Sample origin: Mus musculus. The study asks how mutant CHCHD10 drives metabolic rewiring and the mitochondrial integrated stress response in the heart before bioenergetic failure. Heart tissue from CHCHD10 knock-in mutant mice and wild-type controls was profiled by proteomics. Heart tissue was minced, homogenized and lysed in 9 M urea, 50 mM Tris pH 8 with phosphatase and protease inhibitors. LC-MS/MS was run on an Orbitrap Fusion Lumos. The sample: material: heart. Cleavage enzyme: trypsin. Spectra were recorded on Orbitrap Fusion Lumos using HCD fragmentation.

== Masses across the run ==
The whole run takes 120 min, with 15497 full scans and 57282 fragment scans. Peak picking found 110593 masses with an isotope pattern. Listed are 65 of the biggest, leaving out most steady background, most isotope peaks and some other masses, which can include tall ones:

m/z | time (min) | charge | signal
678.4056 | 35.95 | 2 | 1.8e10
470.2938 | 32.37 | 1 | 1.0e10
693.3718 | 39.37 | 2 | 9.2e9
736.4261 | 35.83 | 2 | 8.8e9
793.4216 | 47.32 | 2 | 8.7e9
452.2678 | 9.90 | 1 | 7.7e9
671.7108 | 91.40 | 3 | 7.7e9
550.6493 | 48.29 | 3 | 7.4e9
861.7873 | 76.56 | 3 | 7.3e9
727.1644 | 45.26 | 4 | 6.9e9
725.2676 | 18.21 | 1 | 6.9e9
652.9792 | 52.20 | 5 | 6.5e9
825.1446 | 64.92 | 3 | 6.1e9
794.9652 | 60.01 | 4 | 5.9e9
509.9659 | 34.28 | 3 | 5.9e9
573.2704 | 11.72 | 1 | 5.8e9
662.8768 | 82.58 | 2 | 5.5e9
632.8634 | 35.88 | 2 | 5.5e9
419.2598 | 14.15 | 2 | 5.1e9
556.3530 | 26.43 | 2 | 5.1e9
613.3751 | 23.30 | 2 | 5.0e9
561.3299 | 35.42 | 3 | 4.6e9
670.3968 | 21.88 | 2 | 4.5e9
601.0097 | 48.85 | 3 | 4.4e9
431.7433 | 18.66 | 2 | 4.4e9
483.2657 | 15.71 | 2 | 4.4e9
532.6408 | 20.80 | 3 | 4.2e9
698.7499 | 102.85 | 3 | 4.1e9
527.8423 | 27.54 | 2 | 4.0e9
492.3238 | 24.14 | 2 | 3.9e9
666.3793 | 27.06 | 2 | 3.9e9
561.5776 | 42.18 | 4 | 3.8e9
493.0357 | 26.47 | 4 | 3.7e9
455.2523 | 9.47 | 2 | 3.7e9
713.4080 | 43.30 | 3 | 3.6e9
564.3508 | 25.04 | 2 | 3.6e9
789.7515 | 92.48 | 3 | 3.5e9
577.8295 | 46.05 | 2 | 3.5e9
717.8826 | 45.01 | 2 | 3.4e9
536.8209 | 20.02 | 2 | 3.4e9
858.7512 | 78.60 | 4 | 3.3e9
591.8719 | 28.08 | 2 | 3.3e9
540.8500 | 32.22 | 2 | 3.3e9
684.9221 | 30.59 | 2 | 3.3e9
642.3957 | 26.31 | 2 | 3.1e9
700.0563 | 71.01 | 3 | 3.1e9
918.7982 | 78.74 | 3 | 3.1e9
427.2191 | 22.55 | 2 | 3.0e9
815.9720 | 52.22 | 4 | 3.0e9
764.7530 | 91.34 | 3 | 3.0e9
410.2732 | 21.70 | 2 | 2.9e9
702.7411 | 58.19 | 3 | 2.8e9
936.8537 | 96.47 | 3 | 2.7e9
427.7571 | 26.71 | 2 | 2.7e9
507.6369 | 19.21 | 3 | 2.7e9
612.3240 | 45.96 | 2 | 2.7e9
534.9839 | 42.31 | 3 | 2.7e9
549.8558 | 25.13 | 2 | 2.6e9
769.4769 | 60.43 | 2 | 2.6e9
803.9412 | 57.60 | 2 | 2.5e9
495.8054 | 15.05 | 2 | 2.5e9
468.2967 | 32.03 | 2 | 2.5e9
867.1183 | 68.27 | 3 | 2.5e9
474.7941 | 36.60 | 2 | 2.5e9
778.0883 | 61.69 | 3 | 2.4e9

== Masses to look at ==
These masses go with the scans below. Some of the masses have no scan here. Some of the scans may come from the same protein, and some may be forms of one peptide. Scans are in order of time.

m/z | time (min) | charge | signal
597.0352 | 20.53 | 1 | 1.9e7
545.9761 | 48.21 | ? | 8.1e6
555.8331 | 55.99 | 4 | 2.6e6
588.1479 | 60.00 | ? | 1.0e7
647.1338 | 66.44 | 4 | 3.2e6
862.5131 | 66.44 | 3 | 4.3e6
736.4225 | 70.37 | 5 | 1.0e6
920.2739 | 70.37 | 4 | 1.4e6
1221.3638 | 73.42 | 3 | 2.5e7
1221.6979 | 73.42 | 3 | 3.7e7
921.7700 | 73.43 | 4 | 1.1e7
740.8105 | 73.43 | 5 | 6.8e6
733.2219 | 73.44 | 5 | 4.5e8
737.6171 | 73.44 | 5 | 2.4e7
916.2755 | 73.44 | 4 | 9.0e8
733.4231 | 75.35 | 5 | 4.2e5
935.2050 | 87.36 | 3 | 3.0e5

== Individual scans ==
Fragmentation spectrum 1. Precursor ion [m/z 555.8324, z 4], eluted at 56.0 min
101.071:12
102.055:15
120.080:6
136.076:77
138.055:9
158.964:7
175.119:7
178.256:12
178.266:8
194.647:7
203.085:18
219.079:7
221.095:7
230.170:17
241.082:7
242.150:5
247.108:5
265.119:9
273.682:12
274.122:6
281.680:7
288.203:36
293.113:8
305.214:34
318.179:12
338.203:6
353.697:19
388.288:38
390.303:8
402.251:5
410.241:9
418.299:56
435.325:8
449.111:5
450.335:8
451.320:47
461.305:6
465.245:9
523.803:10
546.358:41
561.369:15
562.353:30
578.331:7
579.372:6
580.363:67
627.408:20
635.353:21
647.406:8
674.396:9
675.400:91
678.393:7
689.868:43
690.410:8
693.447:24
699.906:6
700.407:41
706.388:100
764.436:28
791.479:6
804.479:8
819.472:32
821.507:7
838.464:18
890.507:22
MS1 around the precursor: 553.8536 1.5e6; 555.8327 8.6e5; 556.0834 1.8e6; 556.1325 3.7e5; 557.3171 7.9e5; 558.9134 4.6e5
Annotated peaks:
- y1, 451.320
- y2, 580.363
- y3, 693.447
- y4, 821.507
- y5^2, 627.408
- b1, 418.299
- b2, 546.358
- b3, 675.400
- b4, 838.464
- b6^2, 700.407
- b7^2, 764.436
- y2-H2O, 562.353
- y2-H2O^2, 281.680
- y4-NH3, 804.479
- y4-H2O^2, 402.251
- a1, 390.303
- a3, 647.406
- int(QL), 242.150
- int(EY-CO), 265.119
- int(EY), 293.113
- int(K[+304.2071]Q), 561.369
- int(EK[+304.2071]Q), 690.410
- immonium Q, 101.071
- immonium E, 102.055
- immonium Y, 136.076
- tag ion, 305.214
Peptide candidates: {"[+304.2071]-IQEYEK[+304.2071]QLEK[+304.2071]": "very strong, 99%"}
Source protein: ATP synthase peripheral stalk subunit d, mitochondrial (Atp5pd, Q9DCX2)

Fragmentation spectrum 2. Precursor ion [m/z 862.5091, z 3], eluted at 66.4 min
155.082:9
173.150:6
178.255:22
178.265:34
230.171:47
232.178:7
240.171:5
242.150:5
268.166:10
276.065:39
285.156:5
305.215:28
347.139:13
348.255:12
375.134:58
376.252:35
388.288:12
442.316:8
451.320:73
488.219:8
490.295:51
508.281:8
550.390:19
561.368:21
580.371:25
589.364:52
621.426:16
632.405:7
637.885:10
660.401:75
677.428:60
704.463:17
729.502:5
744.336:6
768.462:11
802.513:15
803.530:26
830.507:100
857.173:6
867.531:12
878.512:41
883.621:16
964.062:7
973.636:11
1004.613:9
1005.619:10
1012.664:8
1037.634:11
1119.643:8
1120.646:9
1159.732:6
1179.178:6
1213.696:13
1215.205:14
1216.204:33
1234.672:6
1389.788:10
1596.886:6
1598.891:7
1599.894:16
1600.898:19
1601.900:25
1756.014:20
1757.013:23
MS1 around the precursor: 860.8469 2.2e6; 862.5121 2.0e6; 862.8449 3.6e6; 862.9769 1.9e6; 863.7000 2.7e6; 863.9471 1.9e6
Annotated peaks:
- y1, 451.320
- y2, 883.621
- y2^2, 442.316
- y3, 1012.664
- y4, 1159.732
- y4^2, 580.371
- y5^2, 637.885
- y6, 1389.788
- y10, 1756.014
- y10^2, 878.512
- b1, 376.252
- b2, 490.295
- b3, 589.364
- b4, 660.401
- b5, 830.507
- a1, 348.255
- a3, 561.368
- a4, 632.405
- a5, 802.513
- int(PG), 155.082
- int(K[+42.0106]P-CO), 240.171
- int(AK[+42.0106]), 242.150
- int(K[+42.0106]P), 268.166
- int(NVA), 285.156
- tag ion, 305.215
- y10 13C, 1757.013
Peptide candidates: {"[+304.2071]-ANVAK[+42.0106]PGLVDDFEK[+304.2071]K[+304.2071]": "strong, 90%"}
Source protein: ATP synthase peripheral stalk subunit d, mitochondrial (Atp5pd, Q9DCX2)

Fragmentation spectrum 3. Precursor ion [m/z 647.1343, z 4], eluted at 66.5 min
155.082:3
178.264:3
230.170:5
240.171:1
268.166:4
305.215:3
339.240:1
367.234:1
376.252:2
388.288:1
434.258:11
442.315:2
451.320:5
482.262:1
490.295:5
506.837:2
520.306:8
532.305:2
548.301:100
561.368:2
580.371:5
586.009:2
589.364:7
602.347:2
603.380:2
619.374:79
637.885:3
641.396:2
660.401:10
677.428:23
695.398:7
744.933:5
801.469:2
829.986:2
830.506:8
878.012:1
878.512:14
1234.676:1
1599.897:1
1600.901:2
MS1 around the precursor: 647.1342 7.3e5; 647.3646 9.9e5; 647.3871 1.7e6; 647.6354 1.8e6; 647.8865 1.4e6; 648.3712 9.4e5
The same neutral mass as scan 2, in a different charge state and at about the same time. Shared peaks include scan 2's b3, b4, b5, y1, y2^2, y4^2, y5^2 and y10^2.
Annotated peaks:
- y1, 451.320
- y2^2, 442.315
- y3^2, 506.837
- y4^2, 580.371
- y5^2, 637.885
- y6^2, 695.398
- y7^2, 744.933
- y8^2, 801.469
- y9^2, 829.986
- y10^2, 878.512
- y10^3, 586.009
- b1, 376.252
- b2, 490.295
- b3, 589.364
- b4, 660.401
- b5, 830.506
- a3, 561.368
- int(PGL), 268.166
- int(PGLV), 367.234
- int(PGLVD), 482.262
- tag ion, 305.215
Peptide candidates: {"[+304.2071]-ANVAK[+42.0106]PGLVDDFEK[+304.2071]K[+304.2071]": "strong, 90%"}
Source protein: ATP synthase peripheral stalk subunit d, mitochondrial (Atp5pd, Q9DCX2)

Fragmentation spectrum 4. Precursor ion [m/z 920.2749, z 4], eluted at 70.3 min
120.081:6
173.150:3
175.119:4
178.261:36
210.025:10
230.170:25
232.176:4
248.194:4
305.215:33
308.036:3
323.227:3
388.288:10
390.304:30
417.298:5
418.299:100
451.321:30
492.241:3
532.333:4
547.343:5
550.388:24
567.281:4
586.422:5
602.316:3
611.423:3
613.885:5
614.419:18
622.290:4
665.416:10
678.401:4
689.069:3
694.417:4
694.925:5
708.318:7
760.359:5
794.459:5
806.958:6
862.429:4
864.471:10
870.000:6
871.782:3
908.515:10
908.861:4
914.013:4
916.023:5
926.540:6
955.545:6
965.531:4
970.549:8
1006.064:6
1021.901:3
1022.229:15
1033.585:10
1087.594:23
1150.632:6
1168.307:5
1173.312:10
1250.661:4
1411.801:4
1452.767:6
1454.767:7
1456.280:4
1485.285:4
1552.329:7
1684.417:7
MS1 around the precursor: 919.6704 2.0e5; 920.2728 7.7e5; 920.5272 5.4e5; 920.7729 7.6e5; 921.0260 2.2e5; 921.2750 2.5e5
Annotated peaks: none made
Peptide candidates: unidentified

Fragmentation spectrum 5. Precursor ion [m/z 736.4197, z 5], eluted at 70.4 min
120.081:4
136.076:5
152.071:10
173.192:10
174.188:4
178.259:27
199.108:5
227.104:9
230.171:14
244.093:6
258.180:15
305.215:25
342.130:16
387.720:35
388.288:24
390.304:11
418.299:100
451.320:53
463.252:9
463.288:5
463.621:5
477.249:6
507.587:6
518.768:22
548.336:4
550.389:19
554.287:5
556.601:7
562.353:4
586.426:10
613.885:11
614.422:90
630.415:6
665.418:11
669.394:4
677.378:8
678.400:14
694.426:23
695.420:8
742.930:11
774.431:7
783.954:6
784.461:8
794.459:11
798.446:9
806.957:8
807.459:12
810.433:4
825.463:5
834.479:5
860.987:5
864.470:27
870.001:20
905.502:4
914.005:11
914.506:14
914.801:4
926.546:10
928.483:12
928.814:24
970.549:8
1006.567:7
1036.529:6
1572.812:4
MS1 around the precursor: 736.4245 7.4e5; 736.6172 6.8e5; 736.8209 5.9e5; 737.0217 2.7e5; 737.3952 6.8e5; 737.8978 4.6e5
Annotated peaks:
- y1, 451.320
- y2, 550.389
- y3, 665.418
- y4, 794.459
- y5^2, 613.885
- y6^2, 678.400
- y7^2, 742.930
- y8^2, 806.957
- y9^2, 864.470
- y10^2, 914.005
- y11^2, 970.549
- b1, 418.299
- b3, 614.422
- b8^2, 783.954
- b9^2, 834.479
- b10^2, 870.001
- b11^2, 926.546
- y8-NH3^2, 798.446
- b10-H2O^2, 860.987
- a1, 390.304
- a3, 586.426
- int(DQ), 244.093
- int(DK[+304.2071]), 548.336
- int(EK[+304.2071]), 562.353
- int(EDK[+304.2071]), 677.378
- immonium Y, 136.076
- tag ion, 305.215
- b8^2 13C, 784.461
- y8^2 13C, 807.459
- y10^2 13C, 914.506
Peptide candidates: {"[+304.2071]-IPVP[+15.9949]EDK[+304.2071]YTALVDQEEK[+304.2071]EDVK[+304.2071]": "weak, 45%"}
Source protein: ATP synthase peripheral stalk subunit d, mitochondrial (Atp5pd, Q9DCX2), if the peptide is right

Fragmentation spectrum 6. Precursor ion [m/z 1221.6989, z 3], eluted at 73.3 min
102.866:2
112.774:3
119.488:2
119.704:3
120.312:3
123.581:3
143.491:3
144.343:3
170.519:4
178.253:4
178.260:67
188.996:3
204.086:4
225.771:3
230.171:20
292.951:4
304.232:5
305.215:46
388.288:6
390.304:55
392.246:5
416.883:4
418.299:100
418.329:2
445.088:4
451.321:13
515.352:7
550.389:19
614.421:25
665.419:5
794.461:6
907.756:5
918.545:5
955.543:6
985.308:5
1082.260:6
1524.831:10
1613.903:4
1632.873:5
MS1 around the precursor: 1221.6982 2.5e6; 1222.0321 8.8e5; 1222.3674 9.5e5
Annotated peaks:
- y1, 451.321
- y2, 550.389
- y3, 665.419
- y4, 794.461
- y18^2, 1524.831
- y20^3, 1082.260
- b1, 418.299
- b2, 515.352
- b3, 614.421
- b6, 955.543
- b11^2, 918.545
- y20-H2O^2, 1613.903
- a1, 390.304
- tag ion, 305.215
Peptide candidates: {"[+304.2071]-IPVPEDK[+304.2071]YTALVDQEEK[+304.2071]EDVK[+304.2071] selected as M+1": "strong, 90%"}
Source protein: ATP synthase peripheral stalk subunit d, mitochondrial (Atp5pd, Q9DCX2)

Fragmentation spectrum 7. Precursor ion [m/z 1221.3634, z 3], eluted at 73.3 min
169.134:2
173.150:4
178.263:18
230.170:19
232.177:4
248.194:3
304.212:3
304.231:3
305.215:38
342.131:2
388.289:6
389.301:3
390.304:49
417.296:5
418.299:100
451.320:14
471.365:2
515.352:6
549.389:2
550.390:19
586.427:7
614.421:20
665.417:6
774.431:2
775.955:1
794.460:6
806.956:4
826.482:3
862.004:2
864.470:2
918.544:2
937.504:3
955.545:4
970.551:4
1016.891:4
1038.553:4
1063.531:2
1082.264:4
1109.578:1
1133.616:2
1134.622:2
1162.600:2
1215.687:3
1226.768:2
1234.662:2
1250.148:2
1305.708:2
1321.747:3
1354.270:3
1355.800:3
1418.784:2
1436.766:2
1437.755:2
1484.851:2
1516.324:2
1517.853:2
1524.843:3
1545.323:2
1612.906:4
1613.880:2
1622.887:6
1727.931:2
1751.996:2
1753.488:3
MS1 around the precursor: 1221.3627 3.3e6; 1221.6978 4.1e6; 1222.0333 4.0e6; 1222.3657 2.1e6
Annotated peaks:
- y1, 451.320
- y2, 550.390
- y3, 665.417
- y4, 794.460
- y5, 1226.768
- y6, 1355.800
- y7, 1484.851
- y8, 1612.906
- y8^2, 806.956
- y9, 1727.931
- y9^2, 864.470
- y11^2, 970.551
- y15^2, 1354.270
- y18^2, 1524.843
- y18^3, 1016.891
- y20^2, 1622.887
- y20^3, 1082.264
- b1, 418.299
- b2, 515.352
- b3, 614.421
- b6, 955.545
- b8^2, 775.955
- b9^2, 826.482
- b10^2, 862.004
- b11^2, 918.544
- y18-NH3^2, 1516.324
- y20-H2O^2, 1613.880
- a1, 390.304
- a3, 586.427
- precursor-NH3^3, 1215.687
- int(PED), 342.131
- int(PEDK[+304.2071]), 774.431
- tag ion, 305.215
Peptide candidates: {"[+304.2071]-IPVPEDK[+304.2071]YTALVDQEEK[+304.2071]EDVK[+304.2071]": "very strong, 99%"}
Source protein: ATP synthase peripheral stalk subunit d, mitochondrial (Atp5pd, Q9DCX2)

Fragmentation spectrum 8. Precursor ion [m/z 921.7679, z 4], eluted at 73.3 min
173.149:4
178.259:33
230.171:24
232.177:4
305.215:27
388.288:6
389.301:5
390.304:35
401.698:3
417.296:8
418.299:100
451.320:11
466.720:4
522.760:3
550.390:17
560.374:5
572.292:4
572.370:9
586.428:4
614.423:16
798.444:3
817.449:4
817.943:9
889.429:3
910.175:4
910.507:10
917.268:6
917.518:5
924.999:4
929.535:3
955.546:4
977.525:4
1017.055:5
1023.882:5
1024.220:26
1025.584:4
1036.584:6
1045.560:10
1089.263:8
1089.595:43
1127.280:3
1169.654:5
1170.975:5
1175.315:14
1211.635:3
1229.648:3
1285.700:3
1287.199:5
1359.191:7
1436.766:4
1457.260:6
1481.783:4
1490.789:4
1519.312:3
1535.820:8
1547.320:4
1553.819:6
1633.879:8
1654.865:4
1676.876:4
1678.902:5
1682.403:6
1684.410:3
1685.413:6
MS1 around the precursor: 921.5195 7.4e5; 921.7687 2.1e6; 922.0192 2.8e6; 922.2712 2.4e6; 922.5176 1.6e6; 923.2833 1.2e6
Annotated peaks:
- y1, 451.320
- y2, 550.390
- y8^2, 817.943
- y10^2, 924.999
- y12^2, 1017.055
- y15^3, 910.507
- y18^2, 1535.820
- y18^3, 1024.220
- y20^2, 1633.879
- y20^3, 1089.595
- y20^4, 817.449
- b1, 418.299
- b3, 614.423
- b6, 955.546
- b13^2, 1025.584
- b16^2, 1229.648
- b19^3, 1045.560
- a1, 390.304
- a3, 586.428
- precursor-H2O^4, 917.268
- precursor-NH3^4, 917.518
- tag ion, 305.215
Peptide candidates: {"[+304.2071]-IPVPEDK[+304.2071]YTALVDQEEK[+304.2071]EDVK[+304.2071], carrying a sodium ion in place of a proton (+21.982 Da) at an undetermined site": "weak, 40%"}
Source protein: ATP synthase peripheral stalk subunit d, mitochondrial (Atp5pd, Q9DCX2), if the peptide is right

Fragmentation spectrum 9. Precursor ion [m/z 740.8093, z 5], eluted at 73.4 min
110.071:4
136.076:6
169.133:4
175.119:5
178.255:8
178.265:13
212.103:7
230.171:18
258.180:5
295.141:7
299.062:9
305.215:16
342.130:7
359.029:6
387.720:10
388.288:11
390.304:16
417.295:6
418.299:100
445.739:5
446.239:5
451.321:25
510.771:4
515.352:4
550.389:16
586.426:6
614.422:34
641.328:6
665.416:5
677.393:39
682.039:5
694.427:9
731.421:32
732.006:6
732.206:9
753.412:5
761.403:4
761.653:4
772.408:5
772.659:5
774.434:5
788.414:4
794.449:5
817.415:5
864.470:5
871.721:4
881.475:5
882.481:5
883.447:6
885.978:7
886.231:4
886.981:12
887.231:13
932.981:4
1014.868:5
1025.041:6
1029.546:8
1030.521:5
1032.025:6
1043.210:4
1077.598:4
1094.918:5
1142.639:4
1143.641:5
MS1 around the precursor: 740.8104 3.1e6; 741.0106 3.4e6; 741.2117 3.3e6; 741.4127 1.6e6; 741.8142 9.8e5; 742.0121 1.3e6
Compared with scan 7, the neutral mass is about 37.94 Da heavier. Recurring here: that scan's b1, b2, b3, y1, y2 and y3. Shifted by that mass, divided by the ion's charge: that scan's y9^2 to 883.447, y18^3 to 1029.546, y20^3 to 1094.918.
Annotated peaks:
- y1, 451.321
- y2, 550.389
- y3, 665.416
- y9^2, 883.447
- y10^2, 932.981
- y12^2, 1025.041
- y18^3, 1029.546
- y20^3, 1094.918
- b1, 418.299
- b2, 515.352
- b3, 614.422
- b7^2, 694.427
- a1, 390.304
- a3, 586.426
- int(PED), 342.130
- int(PEDK[+304.2071]), 774.434
- immonium Y, 136.076
- tag ion, 305.215
Peptide candidates: {"[+304.2071]-IPVPEDK[+304.2071]YTALVDQEEK[+304.2071]EDVK[+304.2071] and a calcium ion in place of two protons (+37.947 Da), position not fixed by the fragments": "strong, 90%"}
Source protein: ATP synthase peripheral stalk subunit d, mitochondrial (Atp5pd, Q9DCX2)

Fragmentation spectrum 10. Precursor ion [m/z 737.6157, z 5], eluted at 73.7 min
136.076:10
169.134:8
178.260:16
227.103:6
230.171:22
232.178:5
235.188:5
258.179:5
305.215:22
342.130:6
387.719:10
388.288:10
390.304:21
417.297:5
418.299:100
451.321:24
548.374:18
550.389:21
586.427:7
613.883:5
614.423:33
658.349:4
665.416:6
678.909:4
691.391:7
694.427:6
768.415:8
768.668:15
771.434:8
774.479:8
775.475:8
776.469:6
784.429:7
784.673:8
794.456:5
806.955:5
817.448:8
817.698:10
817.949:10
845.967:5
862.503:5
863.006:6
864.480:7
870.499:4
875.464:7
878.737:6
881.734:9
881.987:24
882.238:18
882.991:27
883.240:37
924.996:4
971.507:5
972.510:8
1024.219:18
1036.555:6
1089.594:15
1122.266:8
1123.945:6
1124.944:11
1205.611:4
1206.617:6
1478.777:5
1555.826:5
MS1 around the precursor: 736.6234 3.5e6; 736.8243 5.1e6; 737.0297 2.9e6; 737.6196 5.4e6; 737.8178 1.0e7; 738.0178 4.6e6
Relative to scan 7, the neutral mass is about 21.97 Da heavier. The peaks in common include that scan's b1, b3, y1, y2, y3, y4 and y8^2. Shifted by that mass, divided by the ion's charge: that scan's y9^2 to 875.464, y18^3 to 1024.219, y20^3 to 1089.594.
Annotated peaks:
- y1, 451.321
- y2, 550.389
- y3, 665.416
- y4, 794.456
- y5^2, 613.883
- y8^2, 806.955
- y9^2, 875.464
- y10^2, 924.996
- y18^3, 1024.219
- y20^3, 1089.594
- b1, 418.299
- b3, 614.423
- b7^2, 694.427
- y17-NH3^2, 1478.777
- a1, 390.304
- a3, 586.427
- int(PED), 342.130
- int(EEK[+304.2071]), 691.391
- immonium Y, 136.076
- tag ion, 305.215
Peptide candidates: {"[+304.2071]-IPVPEDK[+304.2071]YTALVDQEEK[+304.2071]EDVK[+304.2071] plus a sodium ion in place of a proton (+21.982 Da), site not determined": "strong, 90%"}
Source protein: ATP synthase peripheral stalk subunit d, mitochondrial (Atp5pd, Q9DCX2)

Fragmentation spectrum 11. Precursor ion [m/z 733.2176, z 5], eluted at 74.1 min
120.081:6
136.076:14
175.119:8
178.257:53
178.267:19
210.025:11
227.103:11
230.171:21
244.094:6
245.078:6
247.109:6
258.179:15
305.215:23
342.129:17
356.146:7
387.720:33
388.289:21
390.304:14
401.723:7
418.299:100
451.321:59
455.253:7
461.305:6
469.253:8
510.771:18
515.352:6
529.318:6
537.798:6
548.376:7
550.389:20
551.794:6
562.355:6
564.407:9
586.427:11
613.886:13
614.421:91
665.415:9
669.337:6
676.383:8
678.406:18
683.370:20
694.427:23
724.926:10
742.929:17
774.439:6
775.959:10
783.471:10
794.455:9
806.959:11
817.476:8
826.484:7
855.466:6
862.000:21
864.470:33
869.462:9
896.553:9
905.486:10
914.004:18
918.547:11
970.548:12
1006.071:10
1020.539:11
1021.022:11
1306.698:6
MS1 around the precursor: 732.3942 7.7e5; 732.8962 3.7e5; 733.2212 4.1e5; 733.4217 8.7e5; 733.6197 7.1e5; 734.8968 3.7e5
Same neutral mass as scan 7, in a different charge state. Recurring here: scan 7's b11^2, y1, y2, y3, y4, y8^2, y9^2 and y11^2.
Annotated peaks:
- y1, 451.321
- y2, 550.389
- y3, 665.415
- y4, 794.455
- y5^2, 613.886
- y6^2, 678.406
- y7^2, 742.929
- y8^2, 806.959
- y9^2, 864.470
- y10^2, 914.004
- y11^2, 970.548
- y12^2, 1006.071
- b1, 418.299
- b2, 515.352
- b3, 614.421
- b7^2, 694.427
- b8^2, 775.959
- b9^2, 826.484
- b10^2, 862.000
- b11^2, 918.547
- y9-H2O^2, 855.466
- y10-NH3^2, 905.486
- b9-H2O^2, 817.476
- a1, 390.304
- a3, 586.427
- int(PE), 227.103
- int(DQ), 244.094
- int(ED), 245.078
- int(PED), 342.129
- int(EK[+304.2071]), 562.355
- immonium Y, 136.076
- tag ion, 305.215
Peptide candidates: {"[+304.2071]-IPVPEDK[+304.2071]YTALVDQEEK[+304.2071]EDVK[+304.2071]": "very strong, 99%"}
Source protein: ATP synthase peripheral stalk subunit d, mitochondrial (Atp5pd, Q9DCX2)

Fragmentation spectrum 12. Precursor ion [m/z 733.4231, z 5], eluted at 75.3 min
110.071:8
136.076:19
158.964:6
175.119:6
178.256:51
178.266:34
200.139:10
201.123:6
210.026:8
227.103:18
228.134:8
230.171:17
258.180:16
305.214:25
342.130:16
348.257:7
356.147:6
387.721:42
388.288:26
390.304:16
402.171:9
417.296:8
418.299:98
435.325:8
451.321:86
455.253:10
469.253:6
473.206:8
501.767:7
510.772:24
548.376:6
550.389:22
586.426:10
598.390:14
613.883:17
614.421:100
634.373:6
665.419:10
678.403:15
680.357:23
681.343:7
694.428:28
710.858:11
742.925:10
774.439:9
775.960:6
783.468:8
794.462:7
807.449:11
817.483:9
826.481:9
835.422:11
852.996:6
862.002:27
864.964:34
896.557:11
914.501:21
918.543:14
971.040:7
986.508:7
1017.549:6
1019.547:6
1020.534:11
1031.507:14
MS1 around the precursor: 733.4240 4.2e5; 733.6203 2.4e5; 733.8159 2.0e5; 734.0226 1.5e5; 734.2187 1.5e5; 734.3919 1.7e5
Compared with scan 7, the neutral mass is about 1.01 Da heavier. Shared peaks include scan 7's b8^2, b9^2, b10^2, b11^2, y1, y2, y3 and y4. Moved by the same mass, divided by the ion's charge: that scan's y8^2 to 807.449, y9^2 to 864.964, y11^2 to 971.040.
Annotated peaks:
- y1, 451.321
- y2, 550.389
- y3, 665.419
- y4, 794.462
- y5^2, 613.883
- y6^2, 678.403
- y7^2, 742.925
- y8^2, 807.449
- y9^2, 864.964
- y10^2, 914.501
- y11^2, 971.040
- b1, 418.299
- b3, 614.421
- b7^2, 694.428
- b8^2, 775.960
- b9^2, 826.481
- b10^2, 862.002
- b11^2, 918.543
- b9-H2O^2, 817.483
- b10-H2O^2, 852.996
- a1, 390.304
- a3, 586.426
- int(PE), 227.103
- int(PED), 342.130
- int(PEDK[+304.2071]), 774.439
- immonium Y, 136.076
- tag ion, 305.214
Peptide candidates: {"[+304.2071]-IPVPEDK[+304.2071]YTALVDQ[+0.9840]EEK[+304.2071]EDVK[+304.2071]": "strong, 85%"}
Source protein: ATP synthase peripheral stalk subunit d, mitochondrial (Atp5pd, Q9DCX2)

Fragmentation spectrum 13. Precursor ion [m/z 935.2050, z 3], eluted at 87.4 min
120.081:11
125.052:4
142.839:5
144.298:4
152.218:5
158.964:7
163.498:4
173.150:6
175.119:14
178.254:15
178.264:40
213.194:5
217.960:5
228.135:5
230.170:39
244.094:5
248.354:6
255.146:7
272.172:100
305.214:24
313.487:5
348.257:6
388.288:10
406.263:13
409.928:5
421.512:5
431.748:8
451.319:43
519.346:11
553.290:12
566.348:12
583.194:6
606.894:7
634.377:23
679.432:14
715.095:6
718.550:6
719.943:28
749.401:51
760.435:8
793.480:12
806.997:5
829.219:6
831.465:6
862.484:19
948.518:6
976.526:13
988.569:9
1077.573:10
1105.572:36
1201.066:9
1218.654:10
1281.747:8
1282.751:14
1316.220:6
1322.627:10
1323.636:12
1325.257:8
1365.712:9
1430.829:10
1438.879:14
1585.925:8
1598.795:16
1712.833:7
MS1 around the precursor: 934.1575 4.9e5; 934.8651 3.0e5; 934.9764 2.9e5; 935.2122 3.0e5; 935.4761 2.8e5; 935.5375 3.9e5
Annotated peaks:
- y1, 451.319
- y2, 566.348
- y3, 679.432
- y5^2, 606.894
- y7, 1438.879
- y7^2, 719.943
- y8^2, 793.480
- b1, 406.263
- b2, 519.346
- b3, 634.377
- b4, 749.401
- b5, 862.484
- b6, 976.526
- b7, 1105.572
- b8, 1218.654
- b9, 1365.712
- a7, 1077.573
- int(PETK[+304.2071]LD), 988.569
- immonium F, 120.081
- tag ion, 305.214
Peptide candidates: {"[+304.2071]-TIDDLNEIFPETK[+304.2071]LDK[+304.2071]": "very strong, 99%"}
Source protein: ATP synthase peripheral stalk subunit d, mitochondrial (Atp5pd, Q9DCX2)

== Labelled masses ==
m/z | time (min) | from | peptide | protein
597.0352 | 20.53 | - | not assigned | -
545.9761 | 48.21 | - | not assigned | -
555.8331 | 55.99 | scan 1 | [+304.2071]-IQEYEK[+304.2071]QLEK[+304.2071] | Atp5pd
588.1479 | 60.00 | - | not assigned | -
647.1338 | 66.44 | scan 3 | [+304.2071]-ANVAK[+42.0106]PGLVDDFEK[+304.2071]K[+304.2071] | Atp5pd
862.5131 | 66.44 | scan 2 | [+304.2071]-ANVAK[+42.0106]PGLVDDFEK[+304.2071]K[+304.2071] | Atp5pd
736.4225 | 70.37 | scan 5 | [+304.2071]-IPVP[+15.9949]EDK[+304.2071]YTALVDQEEK[+304.2071]EDVK[+304.2071] (only a guess) | Atp5pd, if the peptide is right
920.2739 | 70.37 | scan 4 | not assigned | -
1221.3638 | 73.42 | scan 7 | [+304.2071]-IPVPEDK[+304.2071]YTALVDQEEK[+304.2071]EDVK[+304.2071] | Atp5pd
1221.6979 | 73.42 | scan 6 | [+304.2071]-IPVPEDK[+304.2071]YTALVDQEEK[+304.2071]EDVK[+304.2071] selected as M+1 | Atp5pd
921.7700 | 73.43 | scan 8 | [+304.2071]-IPVPEDK[+304.2071]YTALVDQEEK[+304.2071]EDVK[+304.2071] + a sodium ion in place of a proton (+21.982 Da) (site open) (only a guess) | Atp5pd, if the peptide is right
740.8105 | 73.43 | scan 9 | [+304.2071]-IPVPEDK[+304.2071]YTALVDQEEK[+304.2071]EDVK[+304.2071] plus a calcium ion in place of two protons (+37.947 Da), site not determined | Atp5pd
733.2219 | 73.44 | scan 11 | [+304.2071]-IPVPEDK[+304.2071]YTALVDQEEK[+304.2071]EDVK[+304.2071] | Atp5pd
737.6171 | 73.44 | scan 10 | [+304.2071]-IPVPEDK[+304.2071]YTALVDQEEK[+304.2071]EDVK[+304.2071] with a sodium ion in place of a proton (+21.982 Da) (unlocalised) | Atp5pd
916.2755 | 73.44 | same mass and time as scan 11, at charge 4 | [+304.2071]-IPVPEDK[+304.2071]YTALVDQEEK[+304.2071]EDVK[+304.2071] | Atp5pd
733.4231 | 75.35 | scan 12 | [+304.2071]-IPVPEDK[+304.2071]YTALVDQ[+0.9840]EEK[+304.2071]EDVK[+304.2071] | Atp5pd
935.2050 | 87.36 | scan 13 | [+304.2071]-TIDDLNEIFPETK[+304.2071]LDK[+304.2071] | Atp5pd

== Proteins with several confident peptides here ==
- Scans 1, 2, 3, 6, 7, 9, 10, 11, 12 and 13: 4 peptides of ATP synthase peripheral stalk subunit d, mitochondrial (Atp5pd, Q9DCX2). These scans cover residues 59-73, 79-99, 112-121 and 132-147 of its 161 residues. Scans 5 and 8 may belong here too.